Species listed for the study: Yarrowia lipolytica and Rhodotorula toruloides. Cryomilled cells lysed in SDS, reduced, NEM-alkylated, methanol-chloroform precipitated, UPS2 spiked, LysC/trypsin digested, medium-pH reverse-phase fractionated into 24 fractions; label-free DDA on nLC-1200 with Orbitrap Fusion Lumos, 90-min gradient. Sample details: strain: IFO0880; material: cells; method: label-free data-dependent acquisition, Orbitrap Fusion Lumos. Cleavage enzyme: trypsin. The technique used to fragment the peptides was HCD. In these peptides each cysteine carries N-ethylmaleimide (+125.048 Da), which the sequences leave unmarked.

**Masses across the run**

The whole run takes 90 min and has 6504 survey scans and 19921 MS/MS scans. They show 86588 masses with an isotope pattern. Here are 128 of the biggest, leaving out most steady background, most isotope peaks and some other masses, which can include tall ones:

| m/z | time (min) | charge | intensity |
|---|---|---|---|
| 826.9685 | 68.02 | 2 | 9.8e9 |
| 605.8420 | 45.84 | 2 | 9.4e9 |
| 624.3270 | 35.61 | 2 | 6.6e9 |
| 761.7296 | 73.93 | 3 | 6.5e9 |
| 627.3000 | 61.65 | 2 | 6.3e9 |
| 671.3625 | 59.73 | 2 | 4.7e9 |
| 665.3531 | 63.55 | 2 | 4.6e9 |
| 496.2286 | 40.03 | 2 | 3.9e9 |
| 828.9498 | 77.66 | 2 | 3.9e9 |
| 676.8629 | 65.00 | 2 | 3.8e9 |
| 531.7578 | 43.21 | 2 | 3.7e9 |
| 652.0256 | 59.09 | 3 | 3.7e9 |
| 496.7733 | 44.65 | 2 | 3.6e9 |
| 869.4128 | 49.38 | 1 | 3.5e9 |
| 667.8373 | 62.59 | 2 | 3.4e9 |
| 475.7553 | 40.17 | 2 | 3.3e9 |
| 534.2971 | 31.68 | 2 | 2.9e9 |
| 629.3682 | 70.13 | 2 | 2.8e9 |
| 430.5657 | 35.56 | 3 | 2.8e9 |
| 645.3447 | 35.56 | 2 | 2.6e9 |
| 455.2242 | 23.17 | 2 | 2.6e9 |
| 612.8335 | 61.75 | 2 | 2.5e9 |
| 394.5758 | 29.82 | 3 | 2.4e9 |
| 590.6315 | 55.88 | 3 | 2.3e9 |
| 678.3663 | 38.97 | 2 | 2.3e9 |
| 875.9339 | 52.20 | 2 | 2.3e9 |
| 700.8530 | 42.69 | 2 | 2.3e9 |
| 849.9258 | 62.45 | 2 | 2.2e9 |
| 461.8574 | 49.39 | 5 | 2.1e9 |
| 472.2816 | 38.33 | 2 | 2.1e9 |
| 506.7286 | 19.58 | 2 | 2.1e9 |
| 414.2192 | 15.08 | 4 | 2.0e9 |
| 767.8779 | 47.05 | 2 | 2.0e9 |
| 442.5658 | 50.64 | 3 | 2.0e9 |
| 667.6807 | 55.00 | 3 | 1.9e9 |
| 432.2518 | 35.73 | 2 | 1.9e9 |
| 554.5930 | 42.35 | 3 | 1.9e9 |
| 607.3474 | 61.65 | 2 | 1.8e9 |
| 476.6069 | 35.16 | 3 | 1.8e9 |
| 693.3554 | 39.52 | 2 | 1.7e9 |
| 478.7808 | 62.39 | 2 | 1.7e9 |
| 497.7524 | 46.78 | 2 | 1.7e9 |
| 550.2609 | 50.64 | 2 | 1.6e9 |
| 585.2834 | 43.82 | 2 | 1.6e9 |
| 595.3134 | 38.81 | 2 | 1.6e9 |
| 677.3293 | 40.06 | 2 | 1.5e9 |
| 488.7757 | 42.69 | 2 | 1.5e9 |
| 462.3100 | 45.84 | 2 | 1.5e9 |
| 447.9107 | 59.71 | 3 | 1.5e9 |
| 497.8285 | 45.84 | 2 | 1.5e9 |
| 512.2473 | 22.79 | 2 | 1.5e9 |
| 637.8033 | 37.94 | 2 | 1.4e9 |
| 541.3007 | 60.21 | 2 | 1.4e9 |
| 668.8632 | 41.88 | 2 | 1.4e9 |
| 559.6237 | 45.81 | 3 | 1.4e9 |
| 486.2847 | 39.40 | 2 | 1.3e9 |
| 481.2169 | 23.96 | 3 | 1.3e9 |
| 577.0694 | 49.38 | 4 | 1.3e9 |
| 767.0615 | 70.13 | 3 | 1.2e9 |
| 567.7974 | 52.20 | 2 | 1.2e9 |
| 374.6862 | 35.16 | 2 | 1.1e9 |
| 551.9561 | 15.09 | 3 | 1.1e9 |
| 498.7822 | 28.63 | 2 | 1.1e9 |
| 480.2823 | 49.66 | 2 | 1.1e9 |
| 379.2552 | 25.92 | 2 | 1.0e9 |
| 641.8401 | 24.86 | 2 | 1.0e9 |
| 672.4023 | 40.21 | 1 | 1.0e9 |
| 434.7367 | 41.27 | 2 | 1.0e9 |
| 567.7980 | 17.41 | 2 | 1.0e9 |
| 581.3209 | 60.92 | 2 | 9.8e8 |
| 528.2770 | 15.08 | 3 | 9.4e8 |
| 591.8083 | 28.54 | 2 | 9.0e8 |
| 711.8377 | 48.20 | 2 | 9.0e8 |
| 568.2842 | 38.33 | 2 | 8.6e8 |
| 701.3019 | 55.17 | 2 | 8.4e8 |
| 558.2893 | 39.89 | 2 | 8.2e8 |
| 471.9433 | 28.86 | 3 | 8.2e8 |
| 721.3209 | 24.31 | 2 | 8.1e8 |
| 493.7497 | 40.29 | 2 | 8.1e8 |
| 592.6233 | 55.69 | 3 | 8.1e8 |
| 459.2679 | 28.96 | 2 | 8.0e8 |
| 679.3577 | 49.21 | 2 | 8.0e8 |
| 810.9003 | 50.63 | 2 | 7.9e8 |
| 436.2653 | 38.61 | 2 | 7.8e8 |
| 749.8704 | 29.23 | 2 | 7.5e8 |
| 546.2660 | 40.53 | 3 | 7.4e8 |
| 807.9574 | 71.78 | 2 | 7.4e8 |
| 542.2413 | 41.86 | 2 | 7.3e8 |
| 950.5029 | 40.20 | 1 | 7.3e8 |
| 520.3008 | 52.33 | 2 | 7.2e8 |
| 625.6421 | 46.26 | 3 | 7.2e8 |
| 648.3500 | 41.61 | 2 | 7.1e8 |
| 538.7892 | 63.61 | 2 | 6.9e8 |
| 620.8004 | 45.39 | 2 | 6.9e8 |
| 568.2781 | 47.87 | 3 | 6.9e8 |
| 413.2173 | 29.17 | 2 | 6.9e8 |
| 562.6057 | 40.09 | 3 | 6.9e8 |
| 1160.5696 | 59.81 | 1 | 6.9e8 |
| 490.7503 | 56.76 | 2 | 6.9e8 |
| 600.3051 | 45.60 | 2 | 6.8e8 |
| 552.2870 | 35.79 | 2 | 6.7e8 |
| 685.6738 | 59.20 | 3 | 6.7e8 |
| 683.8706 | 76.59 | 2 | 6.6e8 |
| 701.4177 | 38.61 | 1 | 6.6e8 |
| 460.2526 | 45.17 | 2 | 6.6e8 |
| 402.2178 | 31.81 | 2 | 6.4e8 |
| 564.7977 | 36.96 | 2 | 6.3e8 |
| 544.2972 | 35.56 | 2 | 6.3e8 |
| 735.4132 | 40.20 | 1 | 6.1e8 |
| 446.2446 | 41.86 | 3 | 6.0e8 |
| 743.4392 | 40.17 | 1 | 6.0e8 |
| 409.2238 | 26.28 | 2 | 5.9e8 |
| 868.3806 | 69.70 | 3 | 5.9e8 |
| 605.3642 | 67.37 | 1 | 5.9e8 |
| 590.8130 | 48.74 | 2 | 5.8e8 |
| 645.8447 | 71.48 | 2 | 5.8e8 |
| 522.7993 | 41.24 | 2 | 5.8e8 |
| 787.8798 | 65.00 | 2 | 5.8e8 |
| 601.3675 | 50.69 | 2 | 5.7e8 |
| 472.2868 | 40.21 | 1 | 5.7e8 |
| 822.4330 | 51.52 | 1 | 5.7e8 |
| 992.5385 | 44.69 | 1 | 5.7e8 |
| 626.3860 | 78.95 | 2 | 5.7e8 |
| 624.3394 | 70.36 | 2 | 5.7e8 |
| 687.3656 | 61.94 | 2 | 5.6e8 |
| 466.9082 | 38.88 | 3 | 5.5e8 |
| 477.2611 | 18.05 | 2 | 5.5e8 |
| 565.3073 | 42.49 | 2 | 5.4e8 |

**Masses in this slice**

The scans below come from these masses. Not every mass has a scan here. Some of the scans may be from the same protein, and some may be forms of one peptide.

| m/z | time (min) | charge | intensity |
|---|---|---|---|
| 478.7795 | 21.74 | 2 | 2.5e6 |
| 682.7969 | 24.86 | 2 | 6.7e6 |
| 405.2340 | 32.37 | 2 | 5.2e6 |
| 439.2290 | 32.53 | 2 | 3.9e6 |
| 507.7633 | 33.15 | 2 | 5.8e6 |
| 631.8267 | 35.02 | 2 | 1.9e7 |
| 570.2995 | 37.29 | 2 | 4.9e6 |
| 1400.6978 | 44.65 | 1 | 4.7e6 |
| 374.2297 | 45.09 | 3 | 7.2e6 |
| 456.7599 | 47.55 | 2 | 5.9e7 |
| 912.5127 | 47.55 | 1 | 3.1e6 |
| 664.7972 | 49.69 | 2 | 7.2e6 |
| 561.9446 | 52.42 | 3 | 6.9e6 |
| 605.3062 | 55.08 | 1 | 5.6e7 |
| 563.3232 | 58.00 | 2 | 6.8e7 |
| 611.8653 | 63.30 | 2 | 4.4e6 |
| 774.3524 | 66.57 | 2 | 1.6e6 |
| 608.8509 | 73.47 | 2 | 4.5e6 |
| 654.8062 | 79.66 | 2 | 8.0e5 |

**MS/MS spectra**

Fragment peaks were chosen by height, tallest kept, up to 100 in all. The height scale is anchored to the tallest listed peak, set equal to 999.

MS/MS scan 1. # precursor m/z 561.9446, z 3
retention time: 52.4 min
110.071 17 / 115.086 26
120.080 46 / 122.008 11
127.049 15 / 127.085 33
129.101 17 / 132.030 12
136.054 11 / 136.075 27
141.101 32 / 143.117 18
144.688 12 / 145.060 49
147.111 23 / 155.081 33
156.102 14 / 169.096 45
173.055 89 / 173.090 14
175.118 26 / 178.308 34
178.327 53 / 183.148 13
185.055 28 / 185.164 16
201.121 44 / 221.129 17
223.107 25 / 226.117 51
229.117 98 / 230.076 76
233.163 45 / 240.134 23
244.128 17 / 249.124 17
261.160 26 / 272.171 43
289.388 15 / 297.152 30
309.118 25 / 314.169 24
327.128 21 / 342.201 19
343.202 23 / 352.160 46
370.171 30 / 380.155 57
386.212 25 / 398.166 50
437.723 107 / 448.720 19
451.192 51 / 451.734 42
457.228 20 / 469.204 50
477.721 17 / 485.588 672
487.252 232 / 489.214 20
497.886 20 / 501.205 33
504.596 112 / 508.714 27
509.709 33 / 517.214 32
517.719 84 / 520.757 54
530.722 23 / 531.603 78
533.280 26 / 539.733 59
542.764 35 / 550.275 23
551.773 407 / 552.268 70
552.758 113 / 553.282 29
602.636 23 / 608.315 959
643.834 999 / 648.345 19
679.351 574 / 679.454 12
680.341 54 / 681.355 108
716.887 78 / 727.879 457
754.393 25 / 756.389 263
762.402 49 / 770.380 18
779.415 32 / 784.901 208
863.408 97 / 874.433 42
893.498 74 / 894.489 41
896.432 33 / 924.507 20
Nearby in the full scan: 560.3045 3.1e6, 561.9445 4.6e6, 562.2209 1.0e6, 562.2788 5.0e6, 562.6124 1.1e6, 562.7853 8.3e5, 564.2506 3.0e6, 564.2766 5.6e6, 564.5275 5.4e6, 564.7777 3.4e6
Fragment ions: y1 +R at 175.12, y2 +P at 272.17, y7^2+ at 386.21, y8^2+ +M at 451.73, y9^2+ +A at 487.25, y10^2+ +E at 551.77, y11^2+ +L at 608.32, y12^2+ +A at 643.83, y13^2+ +A at 679.35, y14^2+ +P at 727.88, y14^3+ at 485.59, y15^2+ +G at 756.39, y15^3+ at 504.60, y16^2+ +G at 784.90, b2 +N(deam)G at 173.06, b3 +G at 230.08, b4 +P at 327.13, b5 +A at 398.17, b6 +A at 469.20, y7-NH3 at 754.39, y10-H2O^2+ at 542.76, b4-H2O at 309.12, b5-H2O at 380.16, b6-H2O at 451.19, a2 at 145.06, a5 at 370.17, GP-CO internal at 127.09, PA-CO internal at 141.10, GP internal at 155.08, PA internal at 169.10, GPA internal at 226.12, PAA internal at 240.13, ALE internal at 314.17
Best match: N(deam)GGPAALEAMAGQSRPR, probability 99%

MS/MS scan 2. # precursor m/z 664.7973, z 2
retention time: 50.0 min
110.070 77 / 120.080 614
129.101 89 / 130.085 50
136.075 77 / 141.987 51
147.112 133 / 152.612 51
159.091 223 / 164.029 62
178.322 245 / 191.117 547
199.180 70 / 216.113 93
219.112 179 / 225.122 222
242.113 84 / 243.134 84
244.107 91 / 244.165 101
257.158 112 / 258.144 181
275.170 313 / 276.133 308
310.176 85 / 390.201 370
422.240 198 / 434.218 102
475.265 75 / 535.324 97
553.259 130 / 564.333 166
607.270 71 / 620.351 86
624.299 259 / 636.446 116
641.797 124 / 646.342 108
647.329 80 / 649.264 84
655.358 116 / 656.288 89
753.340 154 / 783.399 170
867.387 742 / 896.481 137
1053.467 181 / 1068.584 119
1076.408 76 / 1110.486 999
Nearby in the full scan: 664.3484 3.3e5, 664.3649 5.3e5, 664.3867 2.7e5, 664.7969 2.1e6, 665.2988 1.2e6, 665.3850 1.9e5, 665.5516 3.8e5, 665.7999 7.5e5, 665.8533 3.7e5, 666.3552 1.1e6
Fragment ions: y1 +K at 147.11, y2 +Y at 310.18, y4 +NE at 553.26, y5 +A at 624.30, y6 +E at 753.34, y7 +N at 867.39, y8 +W at 1053.47, y9 +G at 1110.49, b2 +AF at 219.11, b3 +G at 276.13, y1-H2O at 129.10, y1-NH3 at 130.09, y5-NH3 at 607.27, a2 at 191.12, precursor-NH3^2+ at 656.29, GW-CO internal at 216.11, GW internal at 244.11, imm(F) at 120.08, imm(Y) at 136.08, imm(W) at 159.09
Best match: AFGWNEANEYK, probability 99%

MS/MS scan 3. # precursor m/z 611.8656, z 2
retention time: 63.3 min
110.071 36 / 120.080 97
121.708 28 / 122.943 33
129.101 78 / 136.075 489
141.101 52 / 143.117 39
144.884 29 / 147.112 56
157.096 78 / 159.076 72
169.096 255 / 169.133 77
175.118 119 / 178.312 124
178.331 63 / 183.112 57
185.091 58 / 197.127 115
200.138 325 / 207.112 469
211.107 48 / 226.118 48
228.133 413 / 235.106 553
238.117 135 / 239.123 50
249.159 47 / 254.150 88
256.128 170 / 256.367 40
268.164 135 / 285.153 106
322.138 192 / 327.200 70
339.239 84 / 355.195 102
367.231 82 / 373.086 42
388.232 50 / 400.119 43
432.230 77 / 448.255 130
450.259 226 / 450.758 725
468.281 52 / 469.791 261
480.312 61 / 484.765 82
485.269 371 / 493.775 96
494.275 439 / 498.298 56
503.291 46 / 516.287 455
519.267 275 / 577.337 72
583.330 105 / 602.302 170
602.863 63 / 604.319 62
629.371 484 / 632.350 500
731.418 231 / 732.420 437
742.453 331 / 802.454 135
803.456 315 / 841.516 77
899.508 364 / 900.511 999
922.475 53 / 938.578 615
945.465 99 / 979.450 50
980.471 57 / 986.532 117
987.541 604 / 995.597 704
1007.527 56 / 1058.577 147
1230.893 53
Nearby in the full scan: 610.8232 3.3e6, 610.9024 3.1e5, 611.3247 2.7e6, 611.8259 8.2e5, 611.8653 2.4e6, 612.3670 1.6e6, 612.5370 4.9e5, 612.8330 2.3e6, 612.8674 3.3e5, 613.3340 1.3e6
Fragment ions: y1 +R at 175.12, y4 +AAA at 388.23, y6 +GA at 516.29, y7 +L at 629.37, y8 +I at 742.45, y9 +V at 841.52, y10 +P at 938.58, y10^2+ at 469.79, y11 +G at 995.60, y11^2+ at 498.30, b2 +NL at 228.13, b3 +G at 285.15, b2-NH3 at 211.11, b6-NH3 at 577.34, a2 at 200.14, precursor-H2O^2+ at 602.86, GPV internal at 254.15, LGP internal at 268.16, LGPV internal at 367.23
Best match: NLGPVILGAAAAR, probability 99%
Looks chimeric with: YASPAVLSAWR (2+, m/z 610.82): b2 at 235.11, b3 at 322.14, y3 at 432.23, y4 at 519.27, y5 at 632.35, y6 at 731.42, y7 at 802.45, y8 at 899.51, y9 at 986.53

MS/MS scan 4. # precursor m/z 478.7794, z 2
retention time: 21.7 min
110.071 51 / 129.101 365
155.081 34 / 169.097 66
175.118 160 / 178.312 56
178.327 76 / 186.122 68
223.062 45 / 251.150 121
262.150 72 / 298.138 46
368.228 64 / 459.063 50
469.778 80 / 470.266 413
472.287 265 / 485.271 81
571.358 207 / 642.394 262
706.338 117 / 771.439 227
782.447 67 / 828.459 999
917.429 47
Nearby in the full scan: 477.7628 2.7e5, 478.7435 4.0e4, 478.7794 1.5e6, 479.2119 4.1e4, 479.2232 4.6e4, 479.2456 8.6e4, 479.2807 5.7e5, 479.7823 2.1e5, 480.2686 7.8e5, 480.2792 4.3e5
Fragment ions: y1 +R at 175.12, y4 +SPL at 472.29, y5 +V at 571.36, y6 +A at 642.39, y7 +E at 771.44, y8 +G at 828.46, b2 +KG at 186.12, b5 +EAV at 485.27, b8 +SPL at 782.45, y3-NH3 at 368.23, b2-NH3 at 169.10, b3-NH3 at 298.14, precursor-H2O^2+ at 469.78, precursor-NH3^2+ at 470.27
Best match: KGEAVSPLR, probability 99%

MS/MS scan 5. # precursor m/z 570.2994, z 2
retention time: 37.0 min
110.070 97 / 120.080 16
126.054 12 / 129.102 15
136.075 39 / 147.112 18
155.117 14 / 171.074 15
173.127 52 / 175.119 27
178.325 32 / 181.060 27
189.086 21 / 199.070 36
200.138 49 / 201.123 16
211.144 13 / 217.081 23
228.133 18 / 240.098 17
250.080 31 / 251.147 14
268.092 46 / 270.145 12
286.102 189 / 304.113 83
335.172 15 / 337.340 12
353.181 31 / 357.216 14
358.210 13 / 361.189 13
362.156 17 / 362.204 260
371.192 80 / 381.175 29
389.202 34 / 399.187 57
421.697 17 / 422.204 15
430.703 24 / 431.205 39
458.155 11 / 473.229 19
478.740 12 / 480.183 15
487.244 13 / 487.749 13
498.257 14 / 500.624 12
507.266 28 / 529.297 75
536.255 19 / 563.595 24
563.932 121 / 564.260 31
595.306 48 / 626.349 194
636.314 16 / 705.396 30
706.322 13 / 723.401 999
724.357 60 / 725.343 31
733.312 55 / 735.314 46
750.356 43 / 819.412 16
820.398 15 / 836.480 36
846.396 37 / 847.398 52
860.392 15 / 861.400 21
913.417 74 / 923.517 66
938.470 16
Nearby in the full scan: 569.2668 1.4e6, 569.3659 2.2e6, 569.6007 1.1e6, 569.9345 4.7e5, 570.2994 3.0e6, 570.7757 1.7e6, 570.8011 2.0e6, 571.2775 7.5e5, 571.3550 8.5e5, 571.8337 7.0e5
Fragment ions: y1 +K at 147.11, y5 at 529.30, y6 +P at 626.35, y7 +P at 723.40, y7^2+ at 362.20, y8 +L at 836.48, y9 +S at 923.52, b2 +ES at 217.08, b3 +S at 304.11, y1-H2O at 129.10, y7-H2O at 705.40, b2-H2O at 199.07, b3-H2O at 286.10, b4-H2O at 399.19, a2 at 189.09, SL-CO internal at 173.13, SL internal at 201.12, LP internal at 211.14
Best match: ESSLPPPVGEK, probability 99%

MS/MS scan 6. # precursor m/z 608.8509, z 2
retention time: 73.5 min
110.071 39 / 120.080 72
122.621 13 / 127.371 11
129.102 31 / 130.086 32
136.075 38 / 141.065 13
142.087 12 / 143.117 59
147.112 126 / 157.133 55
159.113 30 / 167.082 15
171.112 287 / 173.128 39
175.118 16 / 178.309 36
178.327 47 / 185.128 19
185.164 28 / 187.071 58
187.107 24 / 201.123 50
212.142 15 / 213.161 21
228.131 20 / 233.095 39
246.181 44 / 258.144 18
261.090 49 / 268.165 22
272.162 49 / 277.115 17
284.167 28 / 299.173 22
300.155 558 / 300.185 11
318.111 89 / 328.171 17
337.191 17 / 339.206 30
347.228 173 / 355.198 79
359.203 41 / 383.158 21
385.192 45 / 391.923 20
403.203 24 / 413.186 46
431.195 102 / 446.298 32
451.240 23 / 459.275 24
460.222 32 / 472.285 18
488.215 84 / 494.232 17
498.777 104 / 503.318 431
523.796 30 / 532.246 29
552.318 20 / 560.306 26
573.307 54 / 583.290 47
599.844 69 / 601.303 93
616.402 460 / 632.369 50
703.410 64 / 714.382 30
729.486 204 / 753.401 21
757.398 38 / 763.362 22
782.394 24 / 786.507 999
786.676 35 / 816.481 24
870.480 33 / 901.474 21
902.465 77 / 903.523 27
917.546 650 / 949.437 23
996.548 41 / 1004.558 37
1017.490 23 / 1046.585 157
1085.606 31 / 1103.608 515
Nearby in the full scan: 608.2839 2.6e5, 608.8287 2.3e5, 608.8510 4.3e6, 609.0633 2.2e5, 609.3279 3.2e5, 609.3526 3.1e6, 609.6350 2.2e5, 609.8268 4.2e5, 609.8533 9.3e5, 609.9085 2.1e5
Fragment ions: y1 +K at 147.11, y2 +V at 246.18, y3 +T at 347.23, y4 +V at 446.30, y5 +G at 503.32, y6 +L at 616.40, y7 +L at 729.49, y8 +G at 786.51, y9 +M at 917.55, y9^2+ at 459.28, y10 +E at 1046.59, y10^2+ at 523.80, y11 +G at 1103.61, b2 +LG at 171.11, b3 +E at 300.16, b4 +M at 431.20, b5 +G at 488.22, b6 +L at 601.30, b7 +L at 714.38, b9 +GV at 870.48, y1-H2O at 129.10, y1-NH3 at 130.09, y11-H2O at 1085.61, b4-H2O at 413.19, b6-H2O at 583.29, b8-H2O at 753.40, a2 at 143.12, a3 at 272.16, a4 at 403.20, a5 at 460.22, a6 at 573.31, precursor-H2O^2+ at 599.84, VT-CO internal at 173.13, GE internal at 187.07, VT internal at 201.12, EM-CO internal at 233.10, GVT internal at 258.14, EM internal at 261.09, GEM internal at 318.11
Best match: LGEMGLLGVTVK, probability 99%

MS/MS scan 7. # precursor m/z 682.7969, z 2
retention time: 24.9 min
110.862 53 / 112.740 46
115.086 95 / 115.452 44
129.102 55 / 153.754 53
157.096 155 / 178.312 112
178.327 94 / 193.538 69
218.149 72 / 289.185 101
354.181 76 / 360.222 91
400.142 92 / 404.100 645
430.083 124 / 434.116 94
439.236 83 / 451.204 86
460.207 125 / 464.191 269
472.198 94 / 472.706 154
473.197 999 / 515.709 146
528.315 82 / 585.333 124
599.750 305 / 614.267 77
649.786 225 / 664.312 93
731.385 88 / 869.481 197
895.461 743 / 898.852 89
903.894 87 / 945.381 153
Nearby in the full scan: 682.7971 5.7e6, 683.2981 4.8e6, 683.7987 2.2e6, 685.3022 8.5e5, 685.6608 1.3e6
Fragment ions: no ion series assigned
Best match: unassigned

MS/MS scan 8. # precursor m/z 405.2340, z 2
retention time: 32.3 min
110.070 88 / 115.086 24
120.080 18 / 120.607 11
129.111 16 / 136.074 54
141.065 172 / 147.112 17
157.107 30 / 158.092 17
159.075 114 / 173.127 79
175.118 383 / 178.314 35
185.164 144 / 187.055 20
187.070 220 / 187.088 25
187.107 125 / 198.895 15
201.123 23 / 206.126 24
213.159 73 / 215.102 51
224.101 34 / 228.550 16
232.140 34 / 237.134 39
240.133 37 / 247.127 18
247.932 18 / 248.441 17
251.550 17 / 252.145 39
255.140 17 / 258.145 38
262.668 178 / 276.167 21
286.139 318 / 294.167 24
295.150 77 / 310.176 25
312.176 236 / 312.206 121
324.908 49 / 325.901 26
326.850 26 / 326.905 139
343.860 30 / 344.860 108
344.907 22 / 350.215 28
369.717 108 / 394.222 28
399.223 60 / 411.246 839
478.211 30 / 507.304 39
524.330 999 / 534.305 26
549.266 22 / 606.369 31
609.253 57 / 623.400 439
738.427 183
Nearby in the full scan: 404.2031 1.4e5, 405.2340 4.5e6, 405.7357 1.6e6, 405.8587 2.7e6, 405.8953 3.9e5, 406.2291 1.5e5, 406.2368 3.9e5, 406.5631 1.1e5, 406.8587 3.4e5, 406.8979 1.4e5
Fragment ions: y1 +R at 175.12, y2 +H at 312.18, y3 +V at 411.25, y4 +L at 524.33, y4^2+ at 262.67, y5 +V at 623.40, y5^2+ at 312.21, b2 +DA at 187.07, b3 +V at 286.14, b4 +L at 399.22, y1-H2O at 157.11, y1-NH3 at 158.09, y2-H2O at 294.17, y2-NH3 at 295.15, y3-NH3 at 394.22, y4-NH3 at 507.30, y5-NH3 at 606.37, a2 at 159.08, a3 at 258.15, VL-CO internal at 185.16, VL internal at 213.16, VH internal at 237.13, LVH internal at 350.22, imm(H) at 110.07, imm(R) at 129.11
Best match: DAVLVHR, probability 75%

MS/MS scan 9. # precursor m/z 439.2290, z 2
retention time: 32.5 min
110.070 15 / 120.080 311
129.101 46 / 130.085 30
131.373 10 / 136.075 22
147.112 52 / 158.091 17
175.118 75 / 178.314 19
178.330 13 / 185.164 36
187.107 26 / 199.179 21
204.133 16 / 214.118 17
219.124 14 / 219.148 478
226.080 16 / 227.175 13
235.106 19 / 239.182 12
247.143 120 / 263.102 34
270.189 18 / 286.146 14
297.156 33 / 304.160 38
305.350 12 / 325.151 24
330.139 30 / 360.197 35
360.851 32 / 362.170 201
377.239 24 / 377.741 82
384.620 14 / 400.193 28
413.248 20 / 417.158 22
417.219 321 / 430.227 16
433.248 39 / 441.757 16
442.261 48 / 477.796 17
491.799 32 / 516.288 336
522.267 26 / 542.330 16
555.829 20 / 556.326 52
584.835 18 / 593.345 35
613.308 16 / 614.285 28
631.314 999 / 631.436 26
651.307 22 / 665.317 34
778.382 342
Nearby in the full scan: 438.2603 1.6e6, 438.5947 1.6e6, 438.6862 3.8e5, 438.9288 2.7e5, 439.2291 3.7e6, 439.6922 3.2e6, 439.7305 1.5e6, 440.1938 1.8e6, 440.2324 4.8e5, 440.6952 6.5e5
Fragment ions: y1 +R at 175.12, y3 +GQ at 360.20, y4 +G at 417.22, y5 +V at 516.29, y6 +D at 631.31, y7 +F at 778.38, b2 +VF at 247.14, b3 +D at 362.17, y1-NH3 at 158.09, y4-NH3 at 400.19, y6-H2O at 613.31, y6-NH3 at 614.29, a2 at 219.15, precursor-H2O^2+ at 430.23, VGG internal at 214.12, FD-CO internal at 235.11, FD internal at 263.10, imm(F) at 120.08
Best match: VFDVGGQR, probability 99%

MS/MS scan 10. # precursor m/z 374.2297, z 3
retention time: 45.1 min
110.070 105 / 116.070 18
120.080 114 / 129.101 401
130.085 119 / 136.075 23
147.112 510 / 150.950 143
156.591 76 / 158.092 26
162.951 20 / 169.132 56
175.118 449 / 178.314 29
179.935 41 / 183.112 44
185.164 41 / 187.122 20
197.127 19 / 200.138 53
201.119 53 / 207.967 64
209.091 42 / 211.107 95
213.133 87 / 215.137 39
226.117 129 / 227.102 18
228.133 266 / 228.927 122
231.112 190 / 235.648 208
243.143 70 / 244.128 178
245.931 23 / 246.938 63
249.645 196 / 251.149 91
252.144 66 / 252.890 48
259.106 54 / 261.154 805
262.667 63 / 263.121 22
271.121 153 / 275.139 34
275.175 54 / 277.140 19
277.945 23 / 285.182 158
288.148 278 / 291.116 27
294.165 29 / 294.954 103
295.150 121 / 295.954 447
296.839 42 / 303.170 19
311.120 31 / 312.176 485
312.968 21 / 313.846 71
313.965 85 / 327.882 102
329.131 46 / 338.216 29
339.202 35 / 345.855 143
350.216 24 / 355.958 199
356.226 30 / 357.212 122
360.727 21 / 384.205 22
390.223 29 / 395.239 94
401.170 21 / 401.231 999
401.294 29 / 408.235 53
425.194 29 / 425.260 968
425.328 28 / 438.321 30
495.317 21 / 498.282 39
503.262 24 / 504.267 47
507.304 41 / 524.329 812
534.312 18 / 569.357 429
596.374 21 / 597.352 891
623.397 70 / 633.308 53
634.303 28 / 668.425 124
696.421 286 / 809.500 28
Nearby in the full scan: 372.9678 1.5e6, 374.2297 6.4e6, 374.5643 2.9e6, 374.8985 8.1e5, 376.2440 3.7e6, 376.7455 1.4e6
Fragment ions: y1 +R at 175.12, y2 +H at 312.18, y2^2+ at 156.59, y3 +L at 425.26, y3^2+ at 213.13, y4 +V at 524.33, y4^2+ at 262.67, y5 +V at 623.40, y6^2+ +P at 360.73, y8^2+ +RI at 495.32, b2 +MR at 288.15, b3 +I at 401.23, b3^2+ at 201.12, b4 +P at 498.28, b4^2+ at 249.65, b5 +V at 597.35, b6 +V at 696.42, b7 +L at 809.50, y1-NH3 at 158.09, y2-H2O at 294.17, y2-NH3 at 295.15, y3-NH3 at 408.24, y4-NH3 at 507.30, b2-NH3 at 271.12, b3-NH3 at 384.21, a5 at 569.36, a6 at 668.43, PV-CO internal at 169.13, PV internal at 197.13, LH internal at 251.15, VLH internal at 350.22, imm(H) at 110.07
Best match: MRIPVVLHR, probability 99%

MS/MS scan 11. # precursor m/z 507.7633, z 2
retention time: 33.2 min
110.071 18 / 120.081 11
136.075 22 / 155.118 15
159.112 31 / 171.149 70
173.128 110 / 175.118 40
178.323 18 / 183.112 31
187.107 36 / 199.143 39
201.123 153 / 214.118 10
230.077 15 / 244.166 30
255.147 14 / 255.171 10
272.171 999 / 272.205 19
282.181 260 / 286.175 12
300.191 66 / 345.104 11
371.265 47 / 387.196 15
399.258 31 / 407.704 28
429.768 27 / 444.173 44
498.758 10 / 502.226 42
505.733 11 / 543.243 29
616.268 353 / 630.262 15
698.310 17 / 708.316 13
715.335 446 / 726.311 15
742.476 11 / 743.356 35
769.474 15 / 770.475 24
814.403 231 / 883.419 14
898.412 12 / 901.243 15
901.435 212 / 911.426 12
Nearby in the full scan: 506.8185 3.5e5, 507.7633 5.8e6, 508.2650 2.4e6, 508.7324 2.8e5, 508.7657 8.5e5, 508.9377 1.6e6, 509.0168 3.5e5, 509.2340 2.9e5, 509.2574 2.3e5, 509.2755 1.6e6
Fragment ions: y1 +R at 175.12, y2 +P at 272.17, y3 +D at 387.20, y4 +D at 502.23, y5 +N at 616.27, y6 +V at 715.34, y7 +V at 814.40, y7^2+ at 407.70, y8 +S at 901.44, b2 +LS at 201.12, b3 +V at 300.19, b4 +V at 399.26, b7 +NDD at 743.36, y2-NH3 at 255.15, y6-NH3 at 698.31, y8-H2O at 883.42, b2-H2O at 183.11, b3-H2O at 282.18, a2 at 173.13, a4 at 371.27, precursor-H2O^2+ at 498.76, SV-CO internal at 159.11, VV-CO internal at 171.15, SV internal at 187.11, VV internal at 199.14, VN internal at 214.12, ND internal at 230.08, SVV internal at 286.18, NDD internal at 345.10, VNDD internal at 444.17
Best match: LSVVNDDPR, probability 99%

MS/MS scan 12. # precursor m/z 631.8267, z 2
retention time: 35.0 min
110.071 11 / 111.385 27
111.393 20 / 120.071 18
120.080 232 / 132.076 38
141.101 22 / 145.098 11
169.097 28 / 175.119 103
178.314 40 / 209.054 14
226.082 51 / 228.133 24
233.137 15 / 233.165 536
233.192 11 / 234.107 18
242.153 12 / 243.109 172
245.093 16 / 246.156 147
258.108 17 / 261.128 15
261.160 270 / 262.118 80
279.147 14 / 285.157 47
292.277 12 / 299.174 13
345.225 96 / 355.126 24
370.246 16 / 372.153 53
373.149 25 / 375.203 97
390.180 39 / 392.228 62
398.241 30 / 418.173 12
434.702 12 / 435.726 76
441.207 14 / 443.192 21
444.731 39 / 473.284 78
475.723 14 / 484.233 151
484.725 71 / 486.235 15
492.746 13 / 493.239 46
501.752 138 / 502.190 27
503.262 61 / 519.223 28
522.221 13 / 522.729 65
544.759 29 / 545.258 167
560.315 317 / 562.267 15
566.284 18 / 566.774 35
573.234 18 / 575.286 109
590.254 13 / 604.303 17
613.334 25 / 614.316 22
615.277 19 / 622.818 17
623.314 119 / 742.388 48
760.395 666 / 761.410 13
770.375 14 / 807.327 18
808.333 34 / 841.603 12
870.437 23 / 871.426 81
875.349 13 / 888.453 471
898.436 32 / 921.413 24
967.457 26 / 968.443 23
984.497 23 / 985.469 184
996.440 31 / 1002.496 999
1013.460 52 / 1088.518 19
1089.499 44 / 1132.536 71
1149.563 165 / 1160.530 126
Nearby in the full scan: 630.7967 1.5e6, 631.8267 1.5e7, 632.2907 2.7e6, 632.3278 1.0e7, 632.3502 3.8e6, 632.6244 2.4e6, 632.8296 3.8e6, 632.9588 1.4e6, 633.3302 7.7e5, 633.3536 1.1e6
Fragment ions: y1 +R at 175.12, y2 +A at 246.16, y3 +V at 345.23, y4 +Q at 473.28, y5 +S at 560.32, y7 +EA at 760.40, y8 +Q at 888.45, y8^2+ at 444.73, y9 +N at 1002.50, y9^2+ at 501.75, y10 +F at 1149.56, y10^2+ at 575.29, b2 +IF at 261.16, b3 +N at 375.20, b4 +Q at 503.26, y7-H2O at 742.39, y8-H2O at 870.44, y8-NH3 at 871.43, y8-H2O^2+ at 435.73, y9-NH3 at 985.47, y9-H2O^2+ at 492.75, y9-NH3^2+ at 493.24, y10-NH3 at 1132.54, y10-H2O^2+ at 566.28, y10-NH3^2+ at 566.77, b4-NH3 at 486.24, b5-NH3 at 615.28, a2 at 233.17, precursor-H2O^2+ at 622.82, precursor-NH3^2+ at 623.31, QV internal at 228.13, NQ internal at 243.11, QE internal at 258.11, FN internal at 262.12, NQE internal at 372.15, FNQ internal at 390.18, NQEA internal at 443.19, FNQE internal at 519.22, imm(F) at 120.08
Best match: IFNQEASQVAR, probability 99%

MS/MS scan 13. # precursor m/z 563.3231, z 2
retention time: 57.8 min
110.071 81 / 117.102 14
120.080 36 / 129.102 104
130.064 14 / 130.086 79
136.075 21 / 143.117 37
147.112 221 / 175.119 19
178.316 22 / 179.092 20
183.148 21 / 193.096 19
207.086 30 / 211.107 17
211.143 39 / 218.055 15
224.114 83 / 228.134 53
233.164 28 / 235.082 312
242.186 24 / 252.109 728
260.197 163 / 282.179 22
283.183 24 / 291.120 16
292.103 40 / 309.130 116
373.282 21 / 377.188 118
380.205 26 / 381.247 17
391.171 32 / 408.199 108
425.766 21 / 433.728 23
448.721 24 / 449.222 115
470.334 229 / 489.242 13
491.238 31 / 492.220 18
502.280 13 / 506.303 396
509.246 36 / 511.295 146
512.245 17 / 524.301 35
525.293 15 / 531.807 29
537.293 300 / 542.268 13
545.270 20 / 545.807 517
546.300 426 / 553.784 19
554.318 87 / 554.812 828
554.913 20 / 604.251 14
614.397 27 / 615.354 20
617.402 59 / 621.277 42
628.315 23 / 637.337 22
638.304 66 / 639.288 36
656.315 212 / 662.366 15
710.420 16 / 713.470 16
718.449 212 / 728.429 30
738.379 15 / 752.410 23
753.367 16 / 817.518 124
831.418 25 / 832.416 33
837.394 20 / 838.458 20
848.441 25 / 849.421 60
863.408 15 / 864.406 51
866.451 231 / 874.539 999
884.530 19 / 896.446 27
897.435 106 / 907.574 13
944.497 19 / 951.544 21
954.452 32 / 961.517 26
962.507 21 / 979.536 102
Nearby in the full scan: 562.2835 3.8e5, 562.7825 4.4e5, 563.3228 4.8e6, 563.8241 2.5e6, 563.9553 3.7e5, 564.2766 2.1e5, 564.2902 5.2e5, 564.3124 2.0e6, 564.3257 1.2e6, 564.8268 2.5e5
Fragment ions: y1 +K at 147.11, y2 +L at 260.20, y3 +L at 373.28, y4 +P at 470.33, y5 +F at 617.40, y6 +T at 718.45, y7 +V at 817.52, y8 +G at 874.54, y9^2+ +H at 506.30, b2 +NH at 252.11, b3 +G at 309.13, b4 +V at 408.20, b5 +T at 509.25, b6 +F at 656.32, b7 +P at 753.37, b7^2+ at 377.19, b8 +L at 866.45, b8^2+ at 433.73, b9 +L at 979.54, y1-H2O at 129.10, y1-NH3 at 130.09, y2-H2O at 242.19, b2-NH3 at 235.08, b3-H2O at 291.12, b3-NH3 at 292.10, b4-NH3 at 391.17, b5-H2O at 491.24, b5-NH3 at 492.22, b6-H2O at 638.30, b6-NH3 at 639.29, b8-H2O at 848.44, b8-NH3 at 849.42, b9-H2O at 961.52, b9-NH3 at 962.51, a2 at 224.11, a4 at 380.21, a6 at 628.32, a8 at 838.46, a9 at 951.54, precursor-H2O^2+ at 554.32, precursor-NH3^2+ at 554.81, PL-CO internal at 183.15, PL internal at 211.14, imm(H) at 110.07, imm(F) at 120.08
Best match: NHGVTFPLLK, probability 99%

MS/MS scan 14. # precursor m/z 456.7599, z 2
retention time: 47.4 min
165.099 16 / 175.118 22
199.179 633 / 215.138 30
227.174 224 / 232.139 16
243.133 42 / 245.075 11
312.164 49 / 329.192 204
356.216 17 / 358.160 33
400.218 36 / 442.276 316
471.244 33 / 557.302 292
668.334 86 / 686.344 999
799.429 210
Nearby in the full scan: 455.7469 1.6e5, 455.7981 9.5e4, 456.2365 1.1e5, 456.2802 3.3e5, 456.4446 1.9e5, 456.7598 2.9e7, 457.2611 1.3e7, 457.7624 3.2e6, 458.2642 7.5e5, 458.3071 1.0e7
Fragment ions: y1 +R at 175.12, y2 +G at 232.14, y3 +P at 329.19, y4 +L at 442.28, y5 +D at 557.30, y6 +E at 686.34, y7 +L at 799.43, y7^2+ at 400.22, b2 +LL at 227.17, b3 +E at 356.22, b4 +D at 471.24, y3-NH3 at 312.16, y6-H2O at 668.33, a2 at 199.18, LE-CO internal at 215.14, LE internal at 243.13, ED internal at 245.08, LED internal at 358.16
Best match: LLEDLPGR, probability 99%

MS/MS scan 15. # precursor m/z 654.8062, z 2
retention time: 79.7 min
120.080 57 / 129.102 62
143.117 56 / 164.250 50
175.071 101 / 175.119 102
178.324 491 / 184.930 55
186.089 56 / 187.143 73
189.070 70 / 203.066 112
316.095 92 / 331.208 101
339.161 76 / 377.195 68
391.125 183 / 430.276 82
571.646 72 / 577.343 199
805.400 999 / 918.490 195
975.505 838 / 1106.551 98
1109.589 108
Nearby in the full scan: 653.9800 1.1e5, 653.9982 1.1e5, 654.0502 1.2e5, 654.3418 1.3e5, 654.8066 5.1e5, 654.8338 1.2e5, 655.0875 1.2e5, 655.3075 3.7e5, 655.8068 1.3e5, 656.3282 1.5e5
Fragment ions: y1 +R at 175.12, y3 +GV at 331.21, y4 +V at 430.28, y5 +F at 577.34, y6 +C at 805.40, y7 +I at 918.49, y8 +G at 975.51, y9 +M at 1106.55, b2 +DS at 203.07, b4 +MG at 391.13, b3-H2O at 316.10, a2 at 175.07, MG internal at 189.07, imm(F) at 120.08
Best match: DSMGICFVGVR, probability 99%

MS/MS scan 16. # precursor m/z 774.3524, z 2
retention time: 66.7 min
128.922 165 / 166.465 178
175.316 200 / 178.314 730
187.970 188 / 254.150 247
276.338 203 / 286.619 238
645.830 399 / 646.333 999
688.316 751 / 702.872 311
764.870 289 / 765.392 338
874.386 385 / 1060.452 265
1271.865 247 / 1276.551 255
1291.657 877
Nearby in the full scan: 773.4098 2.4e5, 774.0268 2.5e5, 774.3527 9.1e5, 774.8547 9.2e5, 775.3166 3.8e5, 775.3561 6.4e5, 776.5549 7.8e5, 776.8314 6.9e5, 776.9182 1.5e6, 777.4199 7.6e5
Fragment ions: y6 at 688.32, y7 +W at 874.39, y10 +TDW at 1276.55, b3-H2O at 254.15
Best match: ISATDWWPEGEEK, probability 90%

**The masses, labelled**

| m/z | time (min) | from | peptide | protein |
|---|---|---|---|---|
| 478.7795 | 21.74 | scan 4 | KGEAVSPLR | Sperm nuclear basic protein PL-I isoform PLIb (A0A0K3CCE6) |
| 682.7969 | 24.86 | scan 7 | no label | - |
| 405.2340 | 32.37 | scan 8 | DAVLVHR (uncertain) | BY PROTMAP: gi|342319870|gb|EGU11815.1| Proteophosphoglycan ppg4 [Rhodotorula glutinis ATCC 204091] (A0A0K3CBE7), if the peptide is right |
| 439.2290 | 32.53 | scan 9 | VFDVGGQR | G-protein alpha subunit-domain containing protein (A0A2T0A616) |
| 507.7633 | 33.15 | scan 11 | LSVVNDDPR | BY PROTMAP: gi|342319870|gb|EGU11815.1| Proteophosphoglycan ppg4 [Rhodotorula glutinis ATCC 204091] (A0A0K3CBE7) |
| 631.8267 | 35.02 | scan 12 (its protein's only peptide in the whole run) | IFNQEASQVAR | Chaperone regulator (A0A511KPL3) (rests on one peptide) |
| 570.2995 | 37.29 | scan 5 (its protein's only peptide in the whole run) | ESSLPPPVGEK | RRM domain-containing protein (A0A2T0A2U8) (rests on one peptide) |
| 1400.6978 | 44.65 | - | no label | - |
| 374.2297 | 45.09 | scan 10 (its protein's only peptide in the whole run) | MRIPVVLHR | Uncharacterized protein (A0A0K3CM09) (rests on one peptide) |
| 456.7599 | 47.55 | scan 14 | LLEDLPGR | Sperm nuclear basic protein PL-I isoform PLIb (A0A0K3CCE6) |
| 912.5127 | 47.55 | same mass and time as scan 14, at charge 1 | LLEDLPGR | Sperm nuclear basic protein PL-I isoform PLIb (A0A0K3CCE6) |
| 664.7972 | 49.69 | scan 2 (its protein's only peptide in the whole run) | AFGWNEANEYK | Glycosyltransferase family 90 protein (A0A511K9W3) (rests on one peptide) |
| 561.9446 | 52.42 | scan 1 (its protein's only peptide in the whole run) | N(deam)GGPAALEAMAGQSRPR | BY PROTMAP: gi|472581895|gb|EMS19603.1| BTB domain and ankyrin repeat containing protein [Rhodosporidium toruloides NP11] gi|647394941|emb|CDR36176.1| RHTO0S01e15918g1_1 [Rhodosporidium toruloides] (A0A0K3C7R2) (rests on one peptide) |
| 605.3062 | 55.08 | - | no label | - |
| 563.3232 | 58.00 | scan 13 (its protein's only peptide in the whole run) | NHGVTFPLLK | Trehalase (A0A0K3C663) (rests on one peptide) |
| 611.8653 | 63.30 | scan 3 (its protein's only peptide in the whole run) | NLGPVILGAAAAR | Cryptochrome DASH (A0A0K3CA16) (rests on one peptide) |
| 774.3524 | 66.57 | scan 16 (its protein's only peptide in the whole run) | ISATDWWPEGEEK | NADPH dehydrogenase (A0A511KR49) (rests on one peptide) |
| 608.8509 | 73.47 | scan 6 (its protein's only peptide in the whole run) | LGEMGLLGVTVK | Isovaleryl-CoA dehydrogenase (A0A511KIX6) (rests on one peptide) |
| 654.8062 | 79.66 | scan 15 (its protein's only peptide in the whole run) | DSMGICFVGVR | tRNA-5-taurinomethyluridine 2-sulfurtransferase (A0A061AZX5) (rests on one peptide) |

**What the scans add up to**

- Scans 4 and 14: 2 peptides of Sperm nuclear basic protein PL-I isoform PLIb (FGENESH: predicted gene_1.677, A0A0K3CCE6). These scans cover residues 15-22 and 52-60 of its 239 residues.